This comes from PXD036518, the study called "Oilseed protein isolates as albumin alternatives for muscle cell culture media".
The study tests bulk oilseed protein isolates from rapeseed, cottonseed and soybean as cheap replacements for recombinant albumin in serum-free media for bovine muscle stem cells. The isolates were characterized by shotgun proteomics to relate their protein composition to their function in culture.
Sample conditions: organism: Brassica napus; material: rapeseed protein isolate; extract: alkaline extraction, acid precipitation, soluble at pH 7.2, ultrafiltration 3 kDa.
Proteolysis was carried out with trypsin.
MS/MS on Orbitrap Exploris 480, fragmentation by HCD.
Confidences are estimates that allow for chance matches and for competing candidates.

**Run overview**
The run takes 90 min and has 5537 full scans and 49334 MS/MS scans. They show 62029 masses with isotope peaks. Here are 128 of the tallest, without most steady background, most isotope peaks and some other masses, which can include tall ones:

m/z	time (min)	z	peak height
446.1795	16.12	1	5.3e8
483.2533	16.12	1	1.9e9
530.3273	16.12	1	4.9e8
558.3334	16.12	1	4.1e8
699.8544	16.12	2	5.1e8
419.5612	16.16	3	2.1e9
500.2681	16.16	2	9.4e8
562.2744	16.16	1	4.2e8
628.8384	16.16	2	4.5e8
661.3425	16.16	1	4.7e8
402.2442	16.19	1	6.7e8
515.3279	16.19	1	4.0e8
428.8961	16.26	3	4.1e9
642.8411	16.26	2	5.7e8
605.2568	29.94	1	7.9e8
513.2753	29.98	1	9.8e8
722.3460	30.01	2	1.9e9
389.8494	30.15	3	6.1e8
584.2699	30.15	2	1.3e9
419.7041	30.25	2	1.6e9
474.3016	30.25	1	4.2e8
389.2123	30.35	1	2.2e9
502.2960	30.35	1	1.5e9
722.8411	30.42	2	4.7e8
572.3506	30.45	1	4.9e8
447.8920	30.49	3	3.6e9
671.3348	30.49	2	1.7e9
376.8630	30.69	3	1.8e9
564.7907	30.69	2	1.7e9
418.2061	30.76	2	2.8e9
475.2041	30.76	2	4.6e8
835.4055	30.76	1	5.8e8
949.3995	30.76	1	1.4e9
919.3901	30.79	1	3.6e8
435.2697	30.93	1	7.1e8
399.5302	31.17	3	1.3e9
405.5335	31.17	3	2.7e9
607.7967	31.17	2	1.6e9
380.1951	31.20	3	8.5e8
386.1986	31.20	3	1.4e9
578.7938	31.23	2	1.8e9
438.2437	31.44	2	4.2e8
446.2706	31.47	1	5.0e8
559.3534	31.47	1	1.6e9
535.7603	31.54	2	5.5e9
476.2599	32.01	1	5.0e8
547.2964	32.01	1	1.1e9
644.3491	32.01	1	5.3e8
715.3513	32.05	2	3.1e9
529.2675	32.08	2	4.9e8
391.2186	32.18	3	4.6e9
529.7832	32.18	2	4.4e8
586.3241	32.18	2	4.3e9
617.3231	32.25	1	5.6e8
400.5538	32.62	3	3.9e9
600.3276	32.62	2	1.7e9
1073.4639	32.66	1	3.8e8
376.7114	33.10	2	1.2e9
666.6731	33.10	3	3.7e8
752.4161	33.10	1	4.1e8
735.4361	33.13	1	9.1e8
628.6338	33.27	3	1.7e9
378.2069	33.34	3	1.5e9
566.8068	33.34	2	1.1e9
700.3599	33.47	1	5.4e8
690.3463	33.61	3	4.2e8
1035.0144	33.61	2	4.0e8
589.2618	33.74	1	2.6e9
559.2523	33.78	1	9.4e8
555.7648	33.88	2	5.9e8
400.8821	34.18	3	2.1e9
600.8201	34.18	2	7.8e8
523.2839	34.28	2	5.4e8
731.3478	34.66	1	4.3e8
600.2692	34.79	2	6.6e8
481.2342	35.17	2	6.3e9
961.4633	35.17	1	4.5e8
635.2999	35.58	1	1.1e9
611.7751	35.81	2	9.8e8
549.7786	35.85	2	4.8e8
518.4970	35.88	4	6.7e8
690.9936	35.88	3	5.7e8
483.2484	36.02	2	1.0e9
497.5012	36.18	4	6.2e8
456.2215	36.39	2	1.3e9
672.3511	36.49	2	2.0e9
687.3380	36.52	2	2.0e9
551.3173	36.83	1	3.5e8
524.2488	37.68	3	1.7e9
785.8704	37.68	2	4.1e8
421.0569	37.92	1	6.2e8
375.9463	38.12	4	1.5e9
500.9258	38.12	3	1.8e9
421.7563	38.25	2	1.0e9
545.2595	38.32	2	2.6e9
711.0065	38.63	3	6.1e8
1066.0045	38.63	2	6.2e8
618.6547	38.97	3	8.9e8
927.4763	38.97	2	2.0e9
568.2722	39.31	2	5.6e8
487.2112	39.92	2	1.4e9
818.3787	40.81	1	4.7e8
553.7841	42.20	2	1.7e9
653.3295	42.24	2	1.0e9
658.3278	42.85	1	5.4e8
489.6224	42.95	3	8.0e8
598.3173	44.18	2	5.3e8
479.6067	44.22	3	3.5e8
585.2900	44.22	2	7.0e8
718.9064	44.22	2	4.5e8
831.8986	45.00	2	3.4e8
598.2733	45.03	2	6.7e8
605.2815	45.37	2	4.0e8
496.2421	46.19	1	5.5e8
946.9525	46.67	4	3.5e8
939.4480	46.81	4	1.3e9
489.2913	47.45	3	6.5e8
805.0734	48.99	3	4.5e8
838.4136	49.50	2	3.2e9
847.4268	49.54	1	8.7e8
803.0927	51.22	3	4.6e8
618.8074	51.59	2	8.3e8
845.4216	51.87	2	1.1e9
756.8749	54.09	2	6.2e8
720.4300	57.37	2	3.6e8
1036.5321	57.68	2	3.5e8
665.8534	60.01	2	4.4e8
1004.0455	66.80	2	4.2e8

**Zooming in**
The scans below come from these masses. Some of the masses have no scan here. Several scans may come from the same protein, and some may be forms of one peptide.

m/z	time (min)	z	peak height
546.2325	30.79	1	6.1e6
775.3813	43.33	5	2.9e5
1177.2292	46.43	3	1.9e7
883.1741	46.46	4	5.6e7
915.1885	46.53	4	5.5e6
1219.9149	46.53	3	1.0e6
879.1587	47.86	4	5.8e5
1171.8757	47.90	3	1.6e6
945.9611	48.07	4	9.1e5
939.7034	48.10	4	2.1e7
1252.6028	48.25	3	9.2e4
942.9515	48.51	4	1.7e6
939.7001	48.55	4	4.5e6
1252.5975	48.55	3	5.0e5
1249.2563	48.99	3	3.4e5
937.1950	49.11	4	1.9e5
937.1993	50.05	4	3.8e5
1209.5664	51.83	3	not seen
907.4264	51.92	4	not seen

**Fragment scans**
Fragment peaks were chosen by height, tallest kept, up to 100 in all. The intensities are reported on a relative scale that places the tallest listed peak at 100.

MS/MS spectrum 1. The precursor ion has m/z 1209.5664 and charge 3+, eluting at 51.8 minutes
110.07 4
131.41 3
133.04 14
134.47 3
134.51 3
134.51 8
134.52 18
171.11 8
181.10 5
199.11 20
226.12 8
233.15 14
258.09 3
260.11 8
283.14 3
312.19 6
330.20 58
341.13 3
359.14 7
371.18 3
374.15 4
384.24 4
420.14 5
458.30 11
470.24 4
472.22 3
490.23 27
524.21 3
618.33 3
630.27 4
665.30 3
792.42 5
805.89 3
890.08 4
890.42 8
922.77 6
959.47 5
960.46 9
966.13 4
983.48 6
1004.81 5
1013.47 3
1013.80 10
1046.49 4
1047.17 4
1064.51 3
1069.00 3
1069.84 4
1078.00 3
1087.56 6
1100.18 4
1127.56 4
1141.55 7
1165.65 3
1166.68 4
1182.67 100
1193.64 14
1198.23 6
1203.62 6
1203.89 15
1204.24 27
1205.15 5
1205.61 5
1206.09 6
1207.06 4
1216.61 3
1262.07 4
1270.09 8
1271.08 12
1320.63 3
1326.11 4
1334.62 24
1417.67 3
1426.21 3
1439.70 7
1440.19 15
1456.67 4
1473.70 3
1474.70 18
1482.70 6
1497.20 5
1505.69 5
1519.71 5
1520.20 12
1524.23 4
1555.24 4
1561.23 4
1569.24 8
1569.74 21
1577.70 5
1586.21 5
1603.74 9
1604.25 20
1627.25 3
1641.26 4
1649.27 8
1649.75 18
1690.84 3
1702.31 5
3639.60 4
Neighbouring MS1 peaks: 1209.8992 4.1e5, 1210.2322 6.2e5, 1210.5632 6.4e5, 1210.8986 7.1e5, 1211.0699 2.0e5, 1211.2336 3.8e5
Fragment assignments:
* 110.07 = immonium H
* 133.04 = immonium C(cam)
* 226.12 = b2
* 233.15 = y2
* 283.14 = b3
* 312.19 = y3-H2O
* 330.20 = y3
* 341.13 = int(C[+57.0215]PT-H2O)
* 359.14 = int(C[+57.0215]PT)
* 371.18 = int(PLC[+57.0215])
* 420.14 = int(C[+57.0215]VC[+57.0215])
* 470.24 = int(PLC[+57.0215]V)
* 472.22 = y4-H2O
* 490.23 = y4
* 524.21 = int(HQEE)
* 630.27 = int(PLC[+57.0215]VC[+57.0215])
* 792.42 = b7
* 959.47 = y8
* 1064.51 = b18-NH3^2
* 1141.55 = b19^2
* 1203.89 = precursor-NH3^3
* 1270.09 = b21^2
* 1326.11 = b22-NH3^2
* 1334.62 = b22^2
* 1439.70 = b24^2
* 1440.19 = b24^2 iso1
* 1519.71 = b25^2
* 1520.20 = b25^2 iso1
* 1569.24 = b26^2
* 1569.74 = b26^2 iso1
* 1649.27 = b27^2
Best hit: PQGPQQRPPLLQQC[+57.0215]C[+57.0215]NELHQEEPLC[+57.0215]VC[+57.0215]PTL, fairly high, 90%

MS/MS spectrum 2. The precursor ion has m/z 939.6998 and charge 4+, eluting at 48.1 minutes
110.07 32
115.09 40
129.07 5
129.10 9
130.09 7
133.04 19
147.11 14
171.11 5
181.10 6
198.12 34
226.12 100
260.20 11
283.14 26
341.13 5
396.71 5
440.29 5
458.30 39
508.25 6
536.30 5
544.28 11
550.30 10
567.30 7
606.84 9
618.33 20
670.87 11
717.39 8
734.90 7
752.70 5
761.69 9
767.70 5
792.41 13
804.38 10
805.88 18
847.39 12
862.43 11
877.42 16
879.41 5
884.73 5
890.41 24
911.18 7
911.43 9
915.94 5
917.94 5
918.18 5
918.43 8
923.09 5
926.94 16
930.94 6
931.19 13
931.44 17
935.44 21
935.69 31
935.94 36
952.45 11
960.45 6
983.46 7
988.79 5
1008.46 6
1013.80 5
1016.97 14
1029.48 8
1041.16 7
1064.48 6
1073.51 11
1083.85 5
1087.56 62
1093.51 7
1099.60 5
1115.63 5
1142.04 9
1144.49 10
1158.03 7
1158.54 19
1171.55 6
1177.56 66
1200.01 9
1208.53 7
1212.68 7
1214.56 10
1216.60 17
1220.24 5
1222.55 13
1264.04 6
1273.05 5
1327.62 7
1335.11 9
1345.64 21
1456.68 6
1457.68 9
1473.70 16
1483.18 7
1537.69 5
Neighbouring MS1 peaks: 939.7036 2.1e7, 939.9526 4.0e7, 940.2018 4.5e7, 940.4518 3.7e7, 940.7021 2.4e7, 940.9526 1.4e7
Against scan 1, this peptide measures about 129.09 Da heavier. Shared peaks include that scan's b2, b3 and b7.
Fragment assignments:
* 110.07 = immonium H
* 129.10 = y1-H2O
* 130.09 = y1-NH3
* 133.04 = immonium C(cam)
* 147.11 = y1
* 198.12 = a2
* 226.12 = b2
* 260.20 = y2
* 283.14 = b3
* 396.71 = b7^2
* 440.29 = y4-H2O
* 458.30 = y4
* 508.25 = b5
* 544.28 = y9^2
* 550.30 = b10^2
* 606.84 = b11^2
* 618.33 = y5
* 670.87 = b12^2
* 717.39 = y6
* 734.90 = b13^2
* 761.69 = b19^3
* 792.41 = b7
* 804.38 = b20^3
* 805.88 = y13^2
* 847.39 = b21^3
* 862.43 = y14^2
* 877.42 = y7
* 890.41 = b22^3
* 917.94 = y15-H2O^2
* 918.43 = y15-NH3^2
* 926.94 = y15^2
* 935.44 = precursor-NH3^4
* 935.69 = precursor-NH3^4 iso1
* 935.94 = precursor-NH3^4 iso2
* 952.45 = b16^2
* 960.45 = b24^3
* 988.79 = y24^3
* 1008.46 = b17-NH3^2
* 1013.80 = b25^3
* 1016.97 = b17^2
* 1064.48 = y17^2
* 1073.51 = b18^2
* 1087.56 = y9
* 1099.60 = b10
* 1142.04 = b19^2
* 1144.49 = y18^2
* 1158.54 = y28^3
* 1177.56 = y29^3
* 1200.01 = y19-NH3^2
* 1208.53 = y19^2
* 1212.68 = b11
* 1216.60 = y10
* 1220.24 = y30^3
* 1264.04 = y20-NH3^2
* 1335.11 = b22^2
* 1345.64 = y11
* 1456.68 = y12-NH3
* 1457.68 = y12-NH3 iso1
* 1473.70 = y12
Best hit: PQGPQQRPPLLQQC[+57.0215]C[+57.0215]N[+0.9840]ELHQEEPLC[+57.0215]VC[+57.0215]PTLK, high, 99%

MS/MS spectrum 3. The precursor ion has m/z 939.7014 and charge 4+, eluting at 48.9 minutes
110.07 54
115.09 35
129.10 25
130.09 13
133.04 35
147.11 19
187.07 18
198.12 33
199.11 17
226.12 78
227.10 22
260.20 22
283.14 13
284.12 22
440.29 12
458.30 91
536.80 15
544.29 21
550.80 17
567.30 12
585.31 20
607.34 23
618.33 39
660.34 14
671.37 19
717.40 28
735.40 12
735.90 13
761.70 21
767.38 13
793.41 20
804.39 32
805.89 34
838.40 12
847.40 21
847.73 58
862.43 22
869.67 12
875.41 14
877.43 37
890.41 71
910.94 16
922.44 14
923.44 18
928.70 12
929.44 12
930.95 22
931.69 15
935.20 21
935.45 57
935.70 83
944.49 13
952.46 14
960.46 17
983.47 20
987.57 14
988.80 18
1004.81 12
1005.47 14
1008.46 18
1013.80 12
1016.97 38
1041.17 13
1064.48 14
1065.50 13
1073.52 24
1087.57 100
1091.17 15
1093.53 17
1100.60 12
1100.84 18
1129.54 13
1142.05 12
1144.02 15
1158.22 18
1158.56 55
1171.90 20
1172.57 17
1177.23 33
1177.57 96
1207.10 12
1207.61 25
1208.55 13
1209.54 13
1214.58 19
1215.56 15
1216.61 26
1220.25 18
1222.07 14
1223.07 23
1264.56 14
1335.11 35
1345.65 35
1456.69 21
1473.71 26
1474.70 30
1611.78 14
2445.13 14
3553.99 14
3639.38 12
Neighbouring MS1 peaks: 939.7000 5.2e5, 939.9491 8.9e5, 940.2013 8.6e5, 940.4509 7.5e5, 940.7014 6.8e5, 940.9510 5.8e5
Fragment assignments:
* 110.07 = immonium H
* 129.10 = y1-H2O
* 130.09 = y1-NH3
* 133.04 = immonium C(cam)
* 147.11 = y1
* 198.12 = a2
* 199.11 = int(PT)
* 226.12 = b2
* 227.10 = int(EP)
* 260.20 = y2
* 283.14 = b3
* 440.29 = y4-H2O
* 458.30 = y4
* 544.29 = y9^2
* 550.80 = b10^2
* 607.34 = b11^2
* 618.33 = y5
* 671.37 = b12^2
* 717.40 = y6
* 735.40 = b13^2
* 735.90 = b13^2 iso1
* 761.70 = b19^3
* 793.41 = b7
* 804.39 = b20^3
* 805.89 = y13^2
* 847.40 = b21^3
* 847.73 = b21^3 iso1
* 862.43 = y14^2
* 877.43 = y7
* 890.41 = b22^3
* 935.20 = precursor-H2O^4
* 935.45 = precursor-NH3^4
* 935.70 = precursor-NH3^4 iso1
* 952.46 = b16^2
* 960.46 = b24^3
* 1008.46 = b17-NH3^2
* 1013.80 = b25^3
* 1016.97 = b17^2
* 1073.52 = b18^2
* 1087.57 = y9
* 1100.60 = b10
* 1142.05 = b19^2
* 1144.02 = y18^2
* 1158.56 = y28^3
* 1177.57 = y29^3
* 1216.61 = y10
* 1220.25 = y30^3
* 1335.11 = b22^2
* 1345.65 = y11
* 1456.69 = y12-NH3
* 1473.71 = y12
* 1474.70 = y12 iso1
Best hit: PQGPQQ[+0.9840]RPPLLQQC[+57.0215]C[+57.0215]NELHQEEPLC[+57.0215]VC[+57.0215]PTLK, low, 40%; else PQGPQ[+0.9840]QRPPLLQQC[+57.0215]C[+57.0215]NELHQEEPLC[+57.0215]VC[+57.0215]PTLK, very low, 35%; else PQ[+0.9840]GPQQRPPLLQQC[+57.0215]C[+57.0215]NELHQEEPLC[+57.0215]VC[+57.0215]PTLK, very low, 20%
Localization is not certain.

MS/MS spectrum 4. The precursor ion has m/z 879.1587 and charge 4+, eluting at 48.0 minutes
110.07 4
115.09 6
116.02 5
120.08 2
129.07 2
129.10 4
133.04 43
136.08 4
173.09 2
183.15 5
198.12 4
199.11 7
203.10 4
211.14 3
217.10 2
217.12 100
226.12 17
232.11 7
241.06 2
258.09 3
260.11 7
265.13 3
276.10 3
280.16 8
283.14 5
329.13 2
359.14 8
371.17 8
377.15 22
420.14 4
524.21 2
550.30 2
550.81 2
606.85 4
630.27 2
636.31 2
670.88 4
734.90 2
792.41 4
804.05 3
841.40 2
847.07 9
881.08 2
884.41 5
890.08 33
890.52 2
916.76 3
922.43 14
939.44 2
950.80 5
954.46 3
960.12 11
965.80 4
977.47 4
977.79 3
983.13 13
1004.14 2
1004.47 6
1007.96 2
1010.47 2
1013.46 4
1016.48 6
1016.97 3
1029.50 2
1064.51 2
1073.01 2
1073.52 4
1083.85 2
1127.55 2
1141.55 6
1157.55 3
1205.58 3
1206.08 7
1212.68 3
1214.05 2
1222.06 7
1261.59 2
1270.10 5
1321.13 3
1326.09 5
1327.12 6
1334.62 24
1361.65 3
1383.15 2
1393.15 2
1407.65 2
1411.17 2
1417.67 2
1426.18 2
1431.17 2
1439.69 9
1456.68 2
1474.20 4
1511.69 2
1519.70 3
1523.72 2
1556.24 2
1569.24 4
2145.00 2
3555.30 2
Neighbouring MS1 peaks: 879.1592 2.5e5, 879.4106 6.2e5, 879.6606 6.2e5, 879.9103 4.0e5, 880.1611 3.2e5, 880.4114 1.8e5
Compared with scan 1, the neutral mass is about 113.07 Da lighter. The peaks in common include scan 1's b3, b7, b19^2, b21^2, b22^2, b24^2, b25^2 and b26^2.
Fragment assignments:
* 110.07 = immonium H
* 133.04 = immonium C(cam)
* 183.15 = int(PL-CO)
* 198.12 = a2
* 199.11 = y2-H2O
* 211.14 = int(PL)
* 217.12 = y2
* 226.12 = b2
* 232.11 = int(C[+57.0215]V-CO)
* 258.09 = int(C[+57.0215]P)
* 260.11 = int(C[+57.0215]V)
* 265.13 = b3-H2O
* 283.14 = b3
* 359.14 = y3-H2O
* 371.17 = int(PLC[+57.0215])
* 377.15 = y3
* 420.14 = int(C[+57.0215]VC[+57.0215])
* 524.21 = int(HQEE)
* 550.30 = b10^2
* 550.81 = b10^2 iso1
* 606.85 = b11^2
* 630.27 = int(PLC[+57.0215]VC[+57.0215])
* 636.31 = b6
* 670.88 = b12^2
* 734.90 = b13^2
* 792.41 = b7
* 804.05 = b20^3
* 847.07 = b21^3
* 890.08 = b22^3
* 922.43 = b23^3
* 960.12 = b24^3
* 1007.96 = b17-NH3^2
* 1013.46 = b25^3
* 1016.48 = b17^2
* 1064.51 = b18-NH3^2
* 1073.01 = b18^2
* 1073.52 = b18^2 iso1
* 1141.55 = b19^2
* 1205.58 = b20^2
* 1206.08 = b20^2 iso1
* 1212.68 = b11
* 1261.59 = b21-NH3^2
* 1270.10 = b21^2
* 1326.09 = b22-NH3^2
* 1334.62 = b22^2
* 1383.15 = b23^2
* 1431.17 = b24-NH3^2
* 1439.69 = b24^2
* 1519.70 = b25^2
* 1569.24 = b26^2
* 2145.00 = b18
Best hit: PQGPQQRPPLLQQC[+57.0215]C[+57.0215]NELHQEEPLC[+57.0215]VC[+57.0215]PT, high, 99%

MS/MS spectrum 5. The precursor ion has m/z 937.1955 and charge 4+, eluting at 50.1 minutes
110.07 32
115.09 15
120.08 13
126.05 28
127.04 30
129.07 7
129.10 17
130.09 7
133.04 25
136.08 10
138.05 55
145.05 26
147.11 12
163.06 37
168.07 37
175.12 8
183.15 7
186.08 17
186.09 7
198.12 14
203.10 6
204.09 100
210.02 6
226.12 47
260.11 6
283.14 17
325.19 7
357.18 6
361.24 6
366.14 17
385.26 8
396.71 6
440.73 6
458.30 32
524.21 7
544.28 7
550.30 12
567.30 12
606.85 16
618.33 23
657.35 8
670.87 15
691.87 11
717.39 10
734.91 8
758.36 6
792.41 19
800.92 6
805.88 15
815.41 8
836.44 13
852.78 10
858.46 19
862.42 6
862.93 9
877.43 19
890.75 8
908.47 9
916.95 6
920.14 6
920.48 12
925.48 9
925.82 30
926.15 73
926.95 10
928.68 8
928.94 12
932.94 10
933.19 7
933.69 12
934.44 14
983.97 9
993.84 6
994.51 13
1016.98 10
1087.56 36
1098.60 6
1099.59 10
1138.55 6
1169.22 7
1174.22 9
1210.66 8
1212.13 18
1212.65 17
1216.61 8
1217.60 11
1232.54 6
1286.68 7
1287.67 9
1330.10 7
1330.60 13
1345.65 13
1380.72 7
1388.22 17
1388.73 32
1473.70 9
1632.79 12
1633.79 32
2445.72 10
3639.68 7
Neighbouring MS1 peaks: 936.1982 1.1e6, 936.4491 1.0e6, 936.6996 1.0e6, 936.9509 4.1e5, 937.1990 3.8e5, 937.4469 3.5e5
Compared with scan 2, this peptide measures about 10.02 Da lighter. The peaks in common include that scan's y9, y9^2, y10, y11, y12, y13^2, y14^2 and y15^2. Shifted by that mass, divided by the ion's charge: scan 2's b19^3 to 758.36, b22^2 to 1330.10, y29^3 to 1174.22.
Fragment assignments:
* 110.07 = immonium H
* 129.10 = y1-H2O
* 130.09 = y1-NH3
* 133.04 = immonium C(cam)
* 147.11 = y1
* 198.12 = a2
* 226.12 = b2
* 283.14 = b3
* 357.18 = int(NEL)
* 361.24 = y3
* 396.71 = b7^2
* 458.30 = y4
* 524.21 = int(HQEE)
* 544.28 = y9^2
* 550.30 = b10^2
* 606.85 = b11^2
* 618.33 = y5
* 670.87 = b12^2
* 717.39 = y6
* 734.91 = b13^2
* 758.36 = b19^3
* 792.41 = b7
* 805.88 = y13^2
* 862.42 = y14^2
* 862.93 = y14^2 iso1
* 877.43 = y7
* 926.95 = y15^2
* 932.94 = precursor-NH3^4
* 933.19 = precursor-NH3^4 iso1
* 983.97 = y16^2
* 1087.56 = y9
* 1099.59 = b10
* 1174.22 = y29^3
* 1216.61 = y10
* 1330.10 = b22^2
* 1330.60 = b22^2 iso1
* 1345.65 = y11
* 1473.70 = y12
Best hit: PQGPQQRPPLLQQC[+57.0215]C[+47.9847]NELHQEEPLC[+57.0215]VC[+57.0215]PTLK, fairly high, 90%

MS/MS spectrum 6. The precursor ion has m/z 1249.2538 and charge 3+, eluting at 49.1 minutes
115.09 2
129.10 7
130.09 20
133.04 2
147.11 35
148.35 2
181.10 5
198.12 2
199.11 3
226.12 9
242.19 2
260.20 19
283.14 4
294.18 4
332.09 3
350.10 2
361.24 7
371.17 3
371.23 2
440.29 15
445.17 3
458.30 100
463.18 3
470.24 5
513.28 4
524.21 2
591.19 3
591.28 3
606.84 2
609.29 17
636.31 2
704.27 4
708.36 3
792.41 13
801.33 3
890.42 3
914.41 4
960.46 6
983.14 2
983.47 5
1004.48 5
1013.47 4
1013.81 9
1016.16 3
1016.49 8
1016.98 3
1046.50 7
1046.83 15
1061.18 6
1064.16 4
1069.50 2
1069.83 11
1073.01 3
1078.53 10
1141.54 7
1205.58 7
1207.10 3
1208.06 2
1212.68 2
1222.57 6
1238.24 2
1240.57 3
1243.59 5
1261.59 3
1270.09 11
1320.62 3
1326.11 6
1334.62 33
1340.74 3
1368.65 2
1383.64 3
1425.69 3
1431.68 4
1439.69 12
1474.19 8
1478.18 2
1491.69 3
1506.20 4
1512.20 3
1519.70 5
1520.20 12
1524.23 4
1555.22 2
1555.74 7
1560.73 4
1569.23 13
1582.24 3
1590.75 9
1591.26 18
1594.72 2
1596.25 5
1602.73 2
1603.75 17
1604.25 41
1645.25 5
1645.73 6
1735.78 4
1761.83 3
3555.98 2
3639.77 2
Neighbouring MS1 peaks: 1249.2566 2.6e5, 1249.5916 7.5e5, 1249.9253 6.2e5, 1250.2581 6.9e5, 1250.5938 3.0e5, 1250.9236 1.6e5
Same neutral mass as scan 5, at another charge. A modification may sit on another residue here, which would move the fragments between the two sites. Shared peaks include that scan's b2, b3, b7, b11^2, y1, y3 and y4.
Fragment assignments:
* 129.10 = y1-H2O
* 130.09 = y1-NH3
* 133.04 = immonium C(cam)
* 147.11 = y1
* 181.10 = int(PT-H2O)
* 198.12 = a2
* 199.11 = int(PT)
* 226.12 = b2
* 242.19 = y2-H2O
* 260.20 = y2
* 283.14 = b3
* 332.09 = int(C[+47.9847]PT-H2O)
* 350.10 = int(C[+47.9847]PT)
* 361.24 = y3
* 371.17 = int(PLC[+57.0215])
* 440.29 = y4-H2O
* 458.30 = y4
* 463.18 = int(C[+47.9847]PTL)
* 470.24 = int(PLC[+57.0215]V)
* 524.21 = int(HQEE)
* 591.28 = y5-H2O
* 606.84 = b11^2
* 609.29 = y5
* 636.31 = b6
* 708.36 = y6
* 792.41 = b7
* 1073.01 = b18^2
* 1078.53 = y9
* 1141.54 = b19^2
* 1205.58 = b20^2
* 1212.68 = b11
* 1243.59 = precursor-NH3^3
* 1261.59 = b21-NH3^2
* 1270.09 = b21^2
* 1326.11 = b22-NH3^2
* 1334.62 = b22^2
* 1340.74 = b12
* 1439.69 = b24^2
* 1519.70 = b25^2
* 1520.20 = b25^2 iso1
* 1555.74 = y25^2
* 1560.73 = b26-NH3^2
* 1569.23 = b26^2
Best hit: PQGPQQRPPLLQQC[+57.0215]C[+57.0215]NELHQEEPLC[+57.0215]VC[+47.9847]PTLK, fairly high, 90%

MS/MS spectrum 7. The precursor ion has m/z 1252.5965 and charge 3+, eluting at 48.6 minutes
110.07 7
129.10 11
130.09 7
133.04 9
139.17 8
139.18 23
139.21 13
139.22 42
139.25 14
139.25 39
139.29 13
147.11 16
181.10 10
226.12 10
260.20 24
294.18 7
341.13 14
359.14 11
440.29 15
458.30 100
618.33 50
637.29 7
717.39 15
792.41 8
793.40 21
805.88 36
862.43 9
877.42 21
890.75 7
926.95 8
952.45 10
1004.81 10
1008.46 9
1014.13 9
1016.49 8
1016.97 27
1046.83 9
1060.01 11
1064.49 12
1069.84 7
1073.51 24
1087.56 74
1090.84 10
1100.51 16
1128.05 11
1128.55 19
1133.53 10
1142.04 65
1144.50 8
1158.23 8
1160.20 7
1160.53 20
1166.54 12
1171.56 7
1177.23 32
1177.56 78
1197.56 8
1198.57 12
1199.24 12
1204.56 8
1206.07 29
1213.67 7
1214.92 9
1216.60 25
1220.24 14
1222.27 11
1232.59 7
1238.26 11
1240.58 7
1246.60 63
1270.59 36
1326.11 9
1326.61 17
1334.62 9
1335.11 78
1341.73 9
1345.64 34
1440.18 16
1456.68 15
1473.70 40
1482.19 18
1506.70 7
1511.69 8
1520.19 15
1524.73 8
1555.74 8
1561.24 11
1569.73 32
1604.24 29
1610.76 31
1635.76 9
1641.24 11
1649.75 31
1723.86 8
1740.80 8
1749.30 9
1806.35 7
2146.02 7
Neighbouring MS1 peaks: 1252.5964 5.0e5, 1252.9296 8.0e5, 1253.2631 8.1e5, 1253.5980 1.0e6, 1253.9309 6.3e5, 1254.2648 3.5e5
Fragment assignments:
* 110.07 = immonium H
* 129.10 = y1-H2O
* 130.09 = y1-NH3
* 133.04 = immonium C(cam)
* 147.11 = y1
* 226.12 = b2
* 260.20 = y2
* 341.13 = int(C[+57.0215]PT-H2O)
* 359.14 = int(C[+57.0215]PT)
* 440.29 = y4-H2O
* 458.30 = y4
* 618.33 = y5
* 637.29 = b6
* 717.39 = y6
* 793.40 = b7
* 805.88 = y13^2
* 862.43 = y14^2
* 877.42 = y7
* 926.95 = y15^2
* 952.45 = b16^2
* 1008.46 = b17-NH3^2
* 1016.97 = b17^2
* 1073.51 = b18^2
* 1087.56 = y9
* 1133.53 = b19-NH3^2
* 1142.04 = b19^2
* 1177.56 = y29^3
* 1197.56 = b20-NH3^2
* 1206.07 = b20^2
* 1213.67 = b11
* 1216.60 = y10
* 1220.24 = y30^3
* 1246.60 = precursor-H2O^3
* 1270.59 = b21^2
* 1326.11 = b22-H2O^2
* 1326.61 = b22-NH3^2
* 1335.11 = b22^2
* 1341.73 = b12
* 1345.64 = y11
* 1440.18 = b24^2
* 1456.68 = y12-NH3
* 1473.70 = y12
* 1482.19 = y24^2
* 1511.69 = b25-NH3^2
* 1520.19 = b25^2
* 1569.73 = b26^2
* 1610.76 = y13
* 1641.24 = b27-NH3^2
* 1649.75 = b27^2
* 1723.86 = y14
* 2146.02 = b18
Best hit: PQGPQQ[+0.9840]RPPLLQQC[+57.0215]C[+57.0215]NELHQEEPLC[+57.0215]VC[+57.0215]PTLK, low, 50%; else PQGPQ[+0.9840]QRPPLLQQC[+57.0215]C[+57.0215]NELHQEEPLC[+57.0215]VC[+57.0215]PTLK, low, 40%; else PQ[+0.9840]GPQQRPPLLQQC[+57.0215]C[+57.0215]NELHQEEPLC[+57.0215]VC[+57.0215]PTLK, very low, 5%
Localization is not certain.

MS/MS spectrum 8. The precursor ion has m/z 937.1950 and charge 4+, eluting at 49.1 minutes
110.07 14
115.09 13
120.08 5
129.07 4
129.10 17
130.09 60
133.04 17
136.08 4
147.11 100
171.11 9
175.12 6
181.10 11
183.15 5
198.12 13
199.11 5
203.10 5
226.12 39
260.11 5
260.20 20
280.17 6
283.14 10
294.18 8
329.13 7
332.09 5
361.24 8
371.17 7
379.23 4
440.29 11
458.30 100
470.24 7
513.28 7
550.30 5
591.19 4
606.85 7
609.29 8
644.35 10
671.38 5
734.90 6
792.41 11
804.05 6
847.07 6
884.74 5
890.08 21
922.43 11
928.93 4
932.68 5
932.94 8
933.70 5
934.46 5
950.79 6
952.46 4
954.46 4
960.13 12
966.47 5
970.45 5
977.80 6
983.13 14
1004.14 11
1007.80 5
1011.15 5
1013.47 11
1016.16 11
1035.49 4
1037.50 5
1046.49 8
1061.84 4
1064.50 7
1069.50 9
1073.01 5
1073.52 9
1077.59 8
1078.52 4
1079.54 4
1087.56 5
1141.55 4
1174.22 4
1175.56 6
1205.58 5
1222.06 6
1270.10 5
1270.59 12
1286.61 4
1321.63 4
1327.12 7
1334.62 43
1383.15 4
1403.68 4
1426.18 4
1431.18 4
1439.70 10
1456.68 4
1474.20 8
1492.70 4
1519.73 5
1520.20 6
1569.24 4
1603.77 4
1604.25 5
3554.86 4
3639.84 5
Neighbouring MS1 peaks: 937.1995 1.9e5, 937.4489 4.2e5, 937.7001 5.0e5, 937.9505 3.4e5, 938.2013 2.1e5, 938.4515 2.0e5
Same precursor as scan 5. A modification may sit on another residue here, which would move the fragments between the two sites. Recurring here: scan 5's b7, b10^2, b11^2, b13^2, y1, y3, y4 and y29^3.
Fragment assignments:
* 110.07 = immonium H
* 129.10 = y1-H2O
* 130.09 = y1-NH3
* 133.04 = immonium C(cam)
* 147.11 = y1
* 171.11 = int(PT-CO)
* 181.10 = int(PT-H2O)
* 198.12 = a2
* 199.11 = int(PT)
* 226.12 = b2
* 260.11 = int(C[+57.0215]V)
* 260.20 = y2
* 283.14 = b3
* 361.24 = y3
* 371.17 = int(PLC[+57.0215])
* 440.29 = y4-H2O
* 458.30 = y4
* 470.24 = int(PLC[+57.0215]V)
* 550.30 = b10^2
* 606.85 = b11^2
* 609.29 = y5
* 734.90 = b13^2
* 792.41 = b7
* 804.05 = b20^3
* 847.07 = b21^3
* 890.08 = b22^3
* 922.43 = y15^2
* 932.68 = precursor-H2O^4
* 932.94 = precursor-NH3^4
* 960.13 = b24^3
* 970.45 = y16-H2O^2
* 1013.47 = b25^3
* 1037.50 = y25^3
* 1046.49 = b26^3
* 1064.50 = b18-NH3^2
* 1073.01 = b18^2
* 1073.52 = b18^2 iso1
* 1078.52 = y9
* 1141.55 = b19^2
* 1174.22 = y29^3
* 1205.58 = b20^2
* 1270.10 = b21^2
* 1270.59 = b21^2 iso1
* 1334.62 = b22^2
* 1383.15 = b23^2
* 1431.18 = b24-NH3^2
* 1439.70 = b24^2
* 1569.24 = b26^2
Best hit: PQGPQQRPPLLQQC[+57.0215]C[+57.0215]NELHQEEPLC[+57.0215]VC[+47.9847]PTLK, fairly high, 90%

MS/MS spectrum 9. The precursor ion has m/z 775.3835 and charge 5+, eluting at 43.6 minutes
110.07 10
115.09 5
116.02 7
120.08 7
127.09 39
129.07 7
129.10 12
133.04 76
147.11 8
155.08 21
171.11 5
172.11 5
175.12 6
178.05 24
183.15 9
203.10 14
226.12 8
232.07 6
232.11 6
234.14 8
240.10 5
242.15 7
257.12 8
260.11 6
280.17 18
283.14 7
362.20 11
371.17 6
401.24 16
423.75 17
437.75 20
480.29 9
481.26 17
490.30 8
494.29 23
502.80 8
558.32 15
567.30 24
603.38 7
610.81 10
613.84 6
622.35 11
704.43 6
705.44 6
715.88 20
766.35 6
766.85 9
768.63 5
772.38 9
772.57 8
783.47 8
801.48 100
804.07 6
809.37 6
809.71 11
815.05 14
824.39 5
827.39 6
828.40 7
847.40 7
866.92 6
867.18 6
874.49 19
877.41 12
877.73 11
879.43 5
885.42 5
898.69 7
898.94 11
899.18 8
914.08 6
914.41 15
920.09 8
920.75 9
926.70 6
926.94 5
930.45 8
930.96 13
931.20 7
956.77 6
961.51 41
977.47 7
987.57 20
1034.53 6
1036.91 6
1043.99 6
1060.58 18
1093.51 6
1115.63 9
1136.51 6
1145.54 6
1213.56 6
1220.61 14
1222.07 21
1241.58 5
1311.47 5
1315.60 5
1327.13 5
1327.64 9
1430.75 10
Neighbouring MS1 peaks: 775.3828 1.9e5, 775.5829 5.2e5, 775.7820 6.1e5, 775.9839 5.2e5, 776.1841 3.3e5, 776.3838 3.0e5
Fragment assignments:
* 110.07 = immonium H
* 127.09 = a2
* 129.07 = int(GA)
* 129.10 = y1-H2O
* 133.04 = immonium C(cam)
* 147.11 = y1
* 155.08 = b2
* 226.12 = int(PQ)
* 232.11 = int(C[+57.0215]V-CO)
* 234.14 = y2
* 242.15 = int(LQ)
* 257.12 = int(QQ)
* 260.11 = int(C[+57.0215]V)
* 283.14 = b3
* 362.20 = y4
* 371.17 = int(PLC[+57.0215])
* 401.24 = y8^2
* 437.75 = b8^2
* 481.26 = y9^2
* 490.30 = y5
* 494.29 = b9^2
* 558.32 = b10^2
* 567.30 = b5
* 603.38 = y6
* 610.81 = y11^2
* 613.84 = b11-NH3^2
* 622.35 = b11^2
* 704.43 = y7
* 715.88 = y13^2
* 783.47 = y8-H2O
* 801.48 = y8
* 815.05 = b20^3
* 847.40 = b21^3
* 874.49 = b8
* 920.09 = y23^3
* 961.51 = y9
* 977.47 = y17^2
* 987.57 = b9
* 1060.58 = y10
* 1115.63 = b10
* 1213.56 = b20-NH3^2
* 1220.61 = y11
* 1222.07 = b20^2
* 1315.60 = y22^2
* 1327.13 = b22^2
* 1327.64 = b22^2 iso1
* 1430.75 = y13
Best hit: GPQQRPPLLQQC[+57.0215]C[+57.0215]NELHQEEPLC[+57.0215]VC[+57.0215]PTLKGASK, fairly high, 90%

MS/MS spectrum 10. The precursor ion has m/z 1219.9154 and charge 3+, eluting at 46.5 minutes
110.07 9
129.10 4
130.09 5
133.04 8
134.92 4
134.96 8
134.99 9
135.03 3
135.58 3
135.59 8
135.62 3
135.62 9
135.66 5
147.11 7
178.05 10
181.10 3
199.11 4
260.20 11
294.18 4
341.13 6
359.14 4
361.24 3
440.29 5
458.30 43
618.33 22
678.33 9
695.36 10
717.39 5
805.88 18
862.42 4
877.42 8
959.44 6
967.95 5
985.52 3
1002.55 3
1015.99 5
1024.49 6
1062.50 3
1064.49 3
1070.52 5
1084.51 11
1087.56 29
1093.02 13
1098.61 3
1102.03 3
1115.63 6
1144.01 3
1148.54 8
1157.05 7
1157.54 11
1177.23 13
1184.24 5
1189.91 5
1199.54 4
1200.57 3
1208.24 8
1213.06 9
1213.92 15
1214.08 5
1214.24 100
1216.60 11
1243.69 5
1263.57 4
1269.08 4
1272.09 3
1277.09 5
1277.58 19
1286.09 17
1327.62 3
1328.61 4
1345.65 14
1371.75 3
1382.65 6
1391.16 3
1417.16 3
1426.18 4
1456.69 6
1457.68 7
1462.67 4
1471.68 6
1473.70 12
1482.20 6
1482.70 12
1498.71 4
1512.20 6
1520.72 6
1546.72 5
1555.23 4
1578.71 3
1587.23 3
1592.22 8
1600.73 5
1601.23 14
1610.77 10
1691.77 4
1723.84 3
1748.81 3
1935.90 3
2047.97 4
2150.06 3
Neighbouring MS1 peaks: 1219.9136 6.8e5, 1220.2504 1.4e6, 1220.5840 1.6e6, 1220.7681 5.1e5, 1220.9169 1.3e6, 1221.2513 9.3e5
Compared with scan 6, this peptide measures about 88.02 Da lighter. The peaks in common include scan 6's y1, y2, y3 and y4.
Fragment assignments:
* 110.07 = immonium H
* 129.10 = y1-H2O
* 130.09 = y1-NH3
* 133.04 = immonium C(cam)
* 147.11 = y1
* 181.10 = int(PT-H2O)
* 199.11 = int(PT)
* 260.20 = y2
* 341.13 = int(C[+57.0215]PT-H2O)
* 359.14 = int(C[+57.0215]PT)
* 361.24 = y3
* 440.29 = y4-H2O
* 458.30 = y4
* 618.33 = y5
* 678.33 = b6-NH3
* 695.36 = b6
* 717.39 = y6
* 805.88 = y13^2
* 862.42 = y14^2
* 877.42 = y7
* 959.44 = b16-NH3^2
* 967.95 = b16^2
* 985.52 = b9-NH3
* 1002.55 = b9
* 1015.99 = b17-NH3^2
* 1024.49 = b17^2
* 1084.51 = b18-NH3^2
* 1087.56 = y9
* 1093.02 = b18^2
* 1098.61 = b10-NH3
* 1115.63 = b10
* 1148.54 = b19-NH3^2
* 1157.05 = b19^2
* 1157.54 = b19^2 iso1
* 1177.23 = y29^3
* 1213.06 = b20-NH3^2
* 1213.92 = precursor-H2O^3
* 1214.24 = precursor-NH3^3
* 1216.60 = y10
* 1243.69 = b11
* 1277.09 = b21-H2O^2
* 1277.58 = b21-NH3^2
* 1286.09 = b21^2
* 1345.65 = y11
* 1371.75 = b12
* 1382.65 = b23-NH3^2
* 1391.16 = b23^2
* 1456.69 = y12-NH3
* 1457.68 = y12-NH3 iso1
* 1462.67 = b24-NH3^2
* 1473.70 = y12
* 1482.20 = y24^2
* 1482.70 = y24^2 iso1
* 1512.20 = b25-NH3^2
* 1520.72 = b25^2
* 1592.22 = b26-NH3^2
* 1600.73 = b26^2
* 1601.23 = b26^2 iso1
* 1610.77 = y13
* 1723.84 = y14
* 2047.97 = b17
Best hit: QGPQQRPPLLQQC[+57.0215]C[+57.0215]NELHQEEPLC[+57.0215]VC[+57.0215]PTLK, high, 99%

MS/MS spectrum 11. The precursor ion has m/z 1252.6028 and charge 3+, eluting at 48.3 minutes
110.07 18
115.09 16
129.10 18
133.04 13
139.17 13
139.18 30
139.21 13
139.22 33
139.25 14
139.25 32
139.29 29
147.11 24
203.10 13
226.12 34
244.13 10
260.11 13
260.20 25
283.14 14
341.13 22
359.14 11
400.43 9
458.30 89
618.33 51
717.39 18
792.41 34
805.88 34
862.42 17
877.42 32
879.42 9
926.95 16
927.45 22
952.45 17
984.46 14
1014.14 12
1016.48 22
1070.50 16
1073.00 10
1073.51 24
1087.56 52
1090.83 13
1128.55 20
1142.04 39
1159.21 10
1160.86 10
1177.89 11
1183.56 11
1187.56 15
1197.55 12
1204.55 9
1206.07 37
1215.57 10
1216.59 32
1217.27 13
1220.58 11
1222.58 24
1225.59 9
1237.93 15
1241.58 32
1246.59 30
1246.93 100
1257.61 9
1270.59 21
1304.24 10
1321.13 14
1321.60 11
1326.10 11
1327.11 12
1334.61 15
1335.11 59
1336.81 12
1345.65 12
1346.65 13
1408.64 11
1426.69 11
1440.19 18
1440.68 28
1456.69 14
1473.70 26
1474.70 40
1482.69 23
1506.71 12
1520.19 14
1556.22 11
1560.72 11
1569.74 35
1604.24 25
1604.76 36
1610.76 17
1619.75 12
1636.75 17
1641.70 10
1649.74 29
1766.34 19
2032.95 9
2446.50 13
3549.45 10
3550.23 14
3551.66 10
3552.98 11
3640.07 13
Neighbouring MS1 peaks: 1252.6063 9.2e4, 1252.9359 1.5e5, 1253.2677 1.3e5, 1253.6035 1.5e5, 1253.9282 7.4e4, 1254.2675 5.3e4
Same neutral mass as scan 2, in a different charge state and at about the same time. Recurring here: that scan's y7, y9, y10, y11, y12, y13^2, y14^2 and y15^2.
Fragment assignments:
* 110.07 = immonium H
* 129.10 = y1-H2O
* 133.04 = immonium C(cam)
* 147.11 = y1
* 226.12 = b2
* 260.11 = int(C[+57.0215]V)
* 260.20 = y2
* 283.14 = b3
* 341.13 = int(C[+57.0215]PT-H2O)
* 359.14 = int(C[+57.0215]PT)
* 458.30 = y4
* 618.33 = y5
* 717.39 = y6
* 792.41 = b7
* 805.88 = y13^2
* 862.42 = y14^2
* 877.42 = y7
* 926.95 = y15^2
* 927.45 = y15^2 iso1
* 952.45 = b16^2
* 984.46 = y16^2
* 1073.51 = b18^2
* 1087.56 = y9
* 1142.04 = b19^2
* 1197.55 = b20-NH3^2
* 1206.07 = b20^2
* 1216.59 = y10
* 1246.59 = precursor-H2O^3
* 1246.93 = precursor-NH3^3
* 1270.59 = b21^2
* 1326.10 = b22-H2O^2
* 1335.11 = b22^2
* 1345.65 = y11
* 1346.65 = y11 iso1
* 1440.19 = b24^2
* 1456.69 = y12-NH3
* 1473.70 = y12
* 1474.70 = y12 iso1
* 1482.69 = y24^2
* 1520.19 = b25^2
* 1560.72 = y25^2
* 1569.74 = b26^2
* 1610.76 = y13
* 1649.74 = b27^2
* 2032.95 = b17
Best hit: PQGPQQRPPLLQQC[+57.0215]C[+57.0215]N[+0.9840]ELHQEEPLC[+57.0215]VC[+57.0215]PTLK, fairly high, 90%

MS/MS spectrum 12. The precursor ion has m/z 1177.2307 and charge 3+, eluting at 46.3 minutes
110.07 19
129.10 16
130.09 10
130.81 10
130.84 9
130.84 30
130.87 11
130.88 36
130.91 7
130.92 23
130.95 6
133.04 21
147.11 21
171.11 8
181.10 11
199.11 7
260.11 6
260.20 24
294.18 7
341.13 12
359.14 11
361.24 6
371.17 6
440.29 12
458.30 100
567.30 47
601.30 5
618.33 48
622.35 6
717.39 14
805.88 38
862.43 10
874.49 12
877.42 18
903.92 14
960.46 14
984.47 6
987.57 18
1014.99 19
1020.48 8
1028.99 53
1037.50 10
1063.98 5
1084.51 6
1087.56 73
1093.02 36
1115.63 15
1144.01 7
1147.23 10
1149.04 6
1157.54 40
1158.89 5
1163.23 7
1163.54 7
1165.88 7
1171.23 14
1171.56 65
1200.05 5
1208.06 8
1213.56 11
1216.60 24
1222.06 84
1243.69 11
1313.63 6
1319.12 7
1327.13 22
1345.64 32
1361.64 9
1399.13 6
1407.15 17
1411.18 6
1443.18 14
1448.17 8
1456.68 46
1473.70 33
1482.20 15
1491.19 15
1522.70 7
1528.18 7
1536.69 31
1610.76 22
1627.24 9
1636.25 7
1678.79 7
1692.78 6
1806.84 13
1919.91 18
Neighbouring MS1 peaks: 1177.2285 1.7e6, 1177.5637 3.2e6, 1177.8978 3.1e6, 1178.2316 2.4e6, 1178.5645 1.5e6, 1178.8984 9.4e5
Against scan 10, this peptide measures about 128.05 Da lighter. Recurring here: scan 10's y9, y10, y11, y12, y13, y13^2, y14^2 and y24^2. Shifted by that mass: that scan's b6 to 567.30 (b5 here), b9 to 874.49 (b8 here), b10 to 987.57 (b9 here), b11 to 1115.63 (b10 here), b12 to 1243.69 (b11 here).
Fragment assignments:
* 110.07 = immonium H
* 129.10 = y1-H2O
* 130.09 = y1-NH3
* 133.04 = immonium C(cam)
* 147.11 = y1
* 171.11 = int(PT-CO)
* 181.10 = int(PT-H2O)
* 199.11 = int(PT)
* 260.11 = int(C[+57.0215]V)
* 260.20 = y2
* 341.13 = int(C[+57.0215]PT-H2O)
* 359.14 = int(C[+57.0215]PT)
* 361.24 = y3
* 371.17 = int(PLC[+57.0215])
* 440.29 = y4-H2O
* 458.30 = y4
* 567.30 = b5
* 601.30 = y5-NH3
* 618.33 = y5
* 622.35 = b11^2
* 717.39 = y6
* 805.88 = y13^2
* 862.43 = y14^2
* 874.49 = b8
* 877.42 = y7
* 903.92 = b15^2
* 960.46 = b16^2
* 987.57 = b9
* 1020.48 = b17-NH3^2
* 1028.99 = b17^2
* 1063.98 = y17^2
* 1084.51 = b18-NH3^2
* 1087.56 = y9
* 1093.02 = b18^2
* 1115.63 = b10
* 1149.04 = b19-NH3^2
* 1157.54 = b19^2
* 1171.23 = precursor-H2O^3
* 1171.56 = precursor-NH3^3
* 1213.56 = b20-NH3^2
* 1216.60 = y10
* 1222.06 = b20^2
* 1243.69 = b11
* 1327.13 = b22^2
* 1345.64 = y11
* 1407.15 = b23^2
* 1448.17 = b24-NH3^2
* 1456.68 = b24^2
* 1473.70 = y12
* 1482.20 = y24^2
* 1528.18 = b25-NH3^2
* 1536.69 = b25^2
* 1610.76 = y13
* 1627.24 = b27-NH3^2
* 1806.84 = b15
* 1919.91 = b16
Best hit: GPQQRPPLLQQC[+57.0215]C[+57.0215]NELHQEEPLC[+57.0215]VC[+57.0215]PTLK, high, 99%

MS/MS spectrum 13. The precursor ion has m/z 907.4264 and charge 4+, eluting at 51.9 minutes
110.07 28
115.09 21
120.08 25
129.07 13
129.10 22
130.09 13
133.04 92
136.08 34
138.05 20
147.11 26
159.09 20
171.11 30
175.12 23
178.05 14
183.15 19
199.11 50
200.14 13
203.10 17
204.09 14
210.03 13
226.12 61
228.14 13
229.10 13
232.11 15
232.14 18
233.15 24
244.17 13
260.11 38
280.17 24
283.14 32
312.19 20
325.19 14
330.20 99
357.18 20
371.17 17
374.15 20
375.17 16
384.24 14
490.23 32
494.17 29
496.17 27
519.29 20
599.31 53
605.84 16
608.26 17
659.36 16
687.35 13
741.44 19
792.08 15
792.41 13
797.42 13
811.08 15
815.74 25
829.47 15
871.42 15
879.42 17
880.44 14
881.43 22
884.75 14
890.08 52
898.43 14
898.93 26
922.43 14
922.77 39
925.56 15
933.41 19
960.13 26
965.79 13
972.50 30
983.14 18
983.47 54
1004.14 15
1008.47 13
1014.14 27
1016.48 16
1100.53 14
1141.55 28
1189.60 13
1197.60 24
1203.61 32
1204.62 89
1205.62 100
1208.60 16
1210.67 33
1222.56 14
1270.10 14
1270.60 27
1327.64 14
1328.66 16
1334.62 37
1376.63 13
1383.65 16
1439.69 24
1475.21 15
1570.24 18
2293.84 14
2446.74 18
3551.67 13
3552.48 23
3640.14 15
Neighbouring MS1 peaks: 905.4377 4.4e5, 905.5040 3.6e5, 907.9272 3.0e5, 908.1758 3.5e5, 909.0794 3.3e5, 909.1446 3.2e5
Same neutral mass as scan 1, at another charge and at about the same time. Shared peaks include scan 1's b7, b19^2, b21^2, b22^2, b24^2, y2, y3 and y4.
Fragment assignments:
* 110.07 = immonium H
* 133.04 = immonium C(cam)
* 226.12 = b2
* 233.15 = y2
* 283.14 = b3
* 312.19 = y3-H2O
* 330.20 = y3
* 357.18 = int(NEL)
* 371.17 = int(PLC[+57.0215])
* 490.23 = y4
* 792.41 = b7
* 890.08 = b22^3
* 922.43 = b23^3
* 922.77 = b23^3 iso1
* 960.13 = b24^3
* 1016.48 = b17^2
* 1141.55 = b19^2
* 1270.10 = b21^2
* 1270.60 = b21^2 iso1
* 1334.62 = b22^2
* 1439.69 = b24^2
Best hit: PQGPQQRPPLLQQC[+57.0215]C[+57.0215]NELHQEEPLC[+57.0215]VC[+57.0215]PTL, fairly high, 90%

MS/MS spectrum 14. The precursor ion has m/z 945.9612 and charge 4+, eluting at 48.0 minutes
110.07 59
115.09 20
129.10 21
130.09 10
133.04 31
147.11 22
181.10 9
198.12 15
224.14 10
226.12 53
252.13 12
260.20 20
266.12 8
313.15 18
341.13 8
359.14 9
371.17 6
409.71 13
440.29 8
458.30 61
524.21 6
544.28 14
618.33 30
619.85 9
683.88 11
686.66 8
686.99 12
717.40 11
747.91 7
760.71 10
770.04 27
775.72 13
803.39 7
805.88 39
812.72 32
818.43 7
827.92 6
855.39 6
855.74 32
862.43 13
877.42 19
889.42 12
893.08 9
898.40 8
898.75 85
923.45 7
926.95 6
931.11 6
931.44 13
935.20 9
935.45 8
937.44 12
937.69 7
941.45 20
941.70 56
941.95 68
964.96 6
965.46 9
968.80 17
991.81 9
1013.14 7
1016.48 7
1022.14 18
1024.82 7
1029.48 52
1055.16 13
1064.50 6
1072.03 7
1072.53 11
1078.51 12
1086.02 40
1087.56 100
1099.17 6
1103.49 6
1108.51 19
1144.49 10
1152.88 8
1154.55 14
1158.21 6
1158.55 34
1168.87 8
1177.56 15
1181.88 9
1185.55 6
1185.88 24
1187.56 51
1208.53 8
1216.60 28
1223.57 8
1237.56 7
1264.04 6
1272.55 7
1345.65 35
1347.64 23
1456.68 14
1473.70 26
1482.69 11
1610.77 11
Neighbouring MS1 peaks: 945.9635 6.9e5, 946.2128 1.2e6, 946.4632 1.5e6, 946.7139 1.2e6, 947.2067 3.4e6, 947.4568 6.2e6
Fragment assignments: -
Best hit: no peptide assigned

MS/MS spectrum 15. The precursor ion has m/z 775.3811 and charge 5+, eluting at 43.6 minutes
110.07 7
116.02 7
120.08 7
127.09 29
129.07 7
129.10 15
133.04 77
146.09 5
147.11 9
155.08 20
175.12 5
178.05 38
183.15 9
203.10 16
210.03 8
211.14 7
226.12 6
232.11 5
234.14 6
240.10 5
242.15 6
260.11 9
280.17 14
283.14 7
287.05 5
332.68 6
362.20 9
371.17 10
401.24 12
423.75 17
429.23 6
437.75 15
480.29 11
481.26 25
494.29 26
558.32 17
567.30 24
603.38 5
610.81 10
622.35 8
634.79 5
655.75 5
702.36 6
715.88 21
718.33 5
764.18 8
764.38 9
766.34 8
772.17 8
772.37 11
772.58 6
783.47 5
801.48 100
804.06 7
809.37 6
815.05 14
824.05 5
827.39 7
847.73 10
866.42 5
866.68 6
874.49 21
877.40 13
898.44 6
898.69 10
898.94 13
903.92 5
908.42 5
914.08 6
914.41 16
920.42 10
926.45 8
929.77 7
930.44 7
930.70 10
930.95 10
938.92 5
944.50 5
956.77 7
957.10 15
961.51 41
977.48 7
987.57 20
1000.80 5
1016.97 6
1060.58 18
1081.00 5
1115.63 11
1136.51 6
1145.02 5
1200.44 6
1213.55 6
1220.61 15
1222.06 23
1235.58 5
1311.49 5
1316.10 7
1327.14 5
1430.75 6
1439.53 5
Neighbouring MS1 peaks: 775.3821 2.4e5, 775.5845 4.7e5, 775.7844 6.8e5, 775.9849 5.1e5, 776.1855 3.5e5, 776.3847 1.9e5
Same precursor as scan 9 and at about the same time. The peaks in common include that scan's y9, y9^2, y10, y11, y11^2, y13, y13^2 and y17^2.
Fragment assignments:
* 110.07 = immonium H
* 127.09 = a2
* 129.07 = int(GA)
* 129.10 = y1-H2O
* 133.04 = immonium C(cam)
* 147.11 = y1
* 155.08 = b2
* 183.15 = int(PL-CO)
* 211.14 = int(PL)
* 226.12 = int(PQ)
* 232.11 = int(C[+57.0215]V-CO)
* 234.14 = y2
* 242.15 = int(LQ)
* 260.11 = int(C[+57.0215]V)
* 283.14 = b3
* 332.68 = b6^2
* 362.20 = y4
* 371.17 = int(PLC[+57.0215])
* 401.24 = y8^2
* 429.23 = b8-NH3^2
* 437.75 = b8^2
* 481.26 = y9^2
* 494.29 = b9^2
* 558.32 = b10^2
* 567.30 = b5
* 603.38 = y6
* 610.81 = y11^2
* 622.35 = b11^2
* 702.36 = b12^2
* 715.88 = y13^2
* 783.47 = y8-H2O
* 801.48 = y8
* 815.05 = b20^3
* 824.05 = y21^3
* 874.49 = b8
* 877.40 = y22^3
* 903.92 = b15^2
* 961.51 = y9
* 977.48 = y17^2
* 987.57 = b9
* 1060.58 = y10
* 1115.63 = b10
* 1213.55 = b20-NH3^2
* 1220.61 = y11
* 1222.06 = b20^2
* 1235.58 = y21^2
* 1327.14 = b22^2
* 1430.75 = y13
Best hit: GPQQRPPLLQQC[+57.0215]C[+57.0215]NELHQEEPLC[+57.0215]VC[+57.0215]PTLKGASK, high, 99%

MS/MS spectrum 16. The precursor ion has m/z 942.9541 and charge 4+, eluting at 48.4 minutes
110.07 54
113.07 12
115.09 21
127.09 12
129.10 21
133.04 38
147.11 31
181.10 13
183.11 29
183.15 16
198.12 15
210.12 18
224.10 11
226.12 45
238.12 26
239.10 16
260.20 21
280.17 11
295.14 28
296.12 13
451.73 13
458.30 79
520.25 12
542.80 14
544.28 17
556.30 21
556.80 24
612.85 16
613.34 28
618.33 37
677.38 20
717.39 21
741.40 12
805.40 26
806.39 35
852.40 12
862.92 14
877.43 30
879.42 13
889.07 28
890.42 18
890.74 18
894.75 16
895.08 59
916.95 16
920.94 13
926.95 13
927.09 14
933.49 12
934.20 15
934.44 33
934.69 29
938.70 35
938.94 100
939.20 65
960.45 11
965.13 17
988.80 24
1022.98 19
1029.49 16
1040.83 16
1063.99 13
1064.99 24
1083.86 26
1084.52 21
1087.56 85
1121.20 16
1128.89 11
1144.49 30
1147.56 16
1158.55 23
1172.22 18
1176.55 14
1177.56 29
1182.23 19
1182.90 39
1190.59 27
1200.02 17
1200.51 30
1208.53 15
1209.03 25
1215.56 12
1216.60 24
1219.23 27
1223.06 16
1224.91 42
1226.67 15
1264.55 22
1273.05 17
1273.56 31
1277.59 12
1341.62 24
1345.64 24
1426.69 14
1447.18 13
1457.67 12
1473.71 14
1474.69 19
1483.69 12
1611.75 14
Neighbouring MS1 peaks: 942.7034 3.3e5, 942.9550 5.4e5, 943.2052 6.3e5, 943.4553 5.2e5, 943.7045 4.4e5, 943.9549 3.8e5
Fragment assignments:
* 110.07 = immonium H
* 129.10 = y1-H2O
* 133.04 = immonium C(cam)
* 147.11 = y1
* 198.12 = a2
* 226.12 = b2
* 260.20 = y2
* 458.30 = y4
* 544.28 = y9^2
* 618.33 = y5
* 717.39 = y6
* 877.43 = y7
* 894.75 = b22^3
* 926.95 = y15^2
* 927.09 = b23^3
* 938.70 = precursor-NH3^4
* 938.94 = precursor-NH3^4 iso1
* 939.20 = precursor-NH3^4 iso2
* 1063.99 = y17^2
* 1087.56 = y9
* 1216.60 = y10
* 1341.62 = b22^2
* 1345.64 = y11
* 1473.71 = y12
Best hit: PQGPQQR[+14.0157]PPLLQQC[+57.0215]C[+57.0215]NELHQEEPLC[+57.0215]VC[+57.0215]PTLK, very low, 30%

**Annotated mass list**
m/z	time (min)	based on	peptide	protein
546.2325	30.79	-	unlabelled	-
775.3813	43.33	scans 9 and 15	GPQQRPPLLQQC[+57.0215]C[+57.0215]NELHQEEPLC[+57.0215]VC[+57.0215]PTLKGASK	NAP1 (or a close relative)
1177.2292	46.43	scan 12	GPQQRPPLLQQC[+57.0215]C[+57.0215]NELHQEEPLC[+57.0215]VC[+57.0215]PTLK	NAP1 (or a close relative)
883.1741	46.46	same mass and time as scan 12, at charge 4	GPQQRPPLLQQC[+57.0215]C[+57.0215]NELHQEEPLC[+57.0215]VC[+57.0215]PTLK	NAP1 (or a close relative)
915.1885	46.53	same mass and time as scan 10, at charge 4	QGPQQRPPLLQQC[+57.0215]C[+57.0215]NELHQEEPLC[+57.0215]VC[+57.0215]PTLK	NAP1 (or a close relative)
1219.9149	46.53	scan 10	QGPQQRPPLLQQC[+57.0215]C[+57.0215]NELHQEEPLC[+57.0215]VC[+57.0215]PTLK	NAP1 (or a close relative)
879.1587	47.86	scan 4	PQGPQQRPPLLQQC[+57.0215]C[+57.0215]NELHQEEPLC[+57.0215]VC[+57.0215]PT	NAP1 (or a close relative)
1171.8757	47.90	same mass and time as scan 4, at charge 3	PQGPQQRPPLLQQC[+57.0215]C[+57.0215]NELHQEEPLC[+57.0215]VC[+57.0215]PT	NAP1 (or a close relative)
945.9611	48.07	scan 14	unlabelled	-
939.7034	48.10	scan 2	PQGPQQRPPLLQQC[+57.0215]C[+57.0215]N[+0.9840]ELHQEEPLC[+57.0215]VC[+57.0215]PTLK	NAP1 (or a close relative)
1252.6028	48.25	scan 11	PQGPQQRPPLLQQC[+57.0215]C[+57.0215]N[+0.9840]ELHQEEPLC[+57.0215]VC[+57.0215]PTLK	NAP1 (or a close relative)
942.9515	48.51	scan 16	PQGPQQR[+14.0157]PPLLQQC[+57.0215]C[+57.0215]NELHQEEPLC[+57.0215]VC[+57.0215]PTLK (only a guess)	NAP1 (or a close relative), if the peptide is right
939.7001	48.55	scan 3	PQGPQQ[+0.9840]RPPLLQQC[+57.0215]C[+57.0215]NELHQEEPLC[+57.0215]VC[+57.0215]PTLK (site uncertain)	NAP1 (or a close relative)
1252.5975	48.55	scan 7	PQGPQQ[+0.9840]RPPLLQQC[+57.0215]C[+57.0215]NELHQEEPLC[+57.0215]VC[+57.0215]PTLK (site uncertain)	NAP1 (or a close relative)
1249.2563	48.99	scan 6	PQGPQQRPPLLQQC[+57.0215]C[+57.0215]NELHQEEPLC[+57.0215]VC[+47.9847]PTLK	NAP1 (or a close relative)
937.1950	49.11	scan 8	PQGPQQRPPLLQQC[+57.0215]C[+57.0215]NELHQEEPLC[+57.0215]VC[+47.9847]PTLK	NAP1 (or a close relative)
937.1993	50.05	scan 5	PQGPQQRPPLLQQC[+57.0215]C[+47.9847]NELHQEEPLC[+57.0215]VC[+57.0215]PTLK	NAP1 (or a close relative)
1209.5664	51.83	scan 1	PQGPQQRPPLLQQC[+57.0215]C[+57.0215]NELHQEEPLC[+57.0215]VC[+57.0215]PTL	NAP1 (or a close relative)
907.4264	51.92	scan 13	PQGPQQRPPLLQQC[+57.0215]C[+57.0215]NELHQEEPLC[+57.0215]VC[+57.0215]PTL	NAP1 (or a close relative)

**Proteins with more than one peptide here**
- Scans 1, 2, 3, 4, 5, 6, 7, 8, 9, 10, 11, 12, 13 and 15: 6 peptides of Napin (NAP1, P17333). These scans cover residues 92-126 of its 180 residues. Each could also come from a close relative. Scan 16 may belong here too.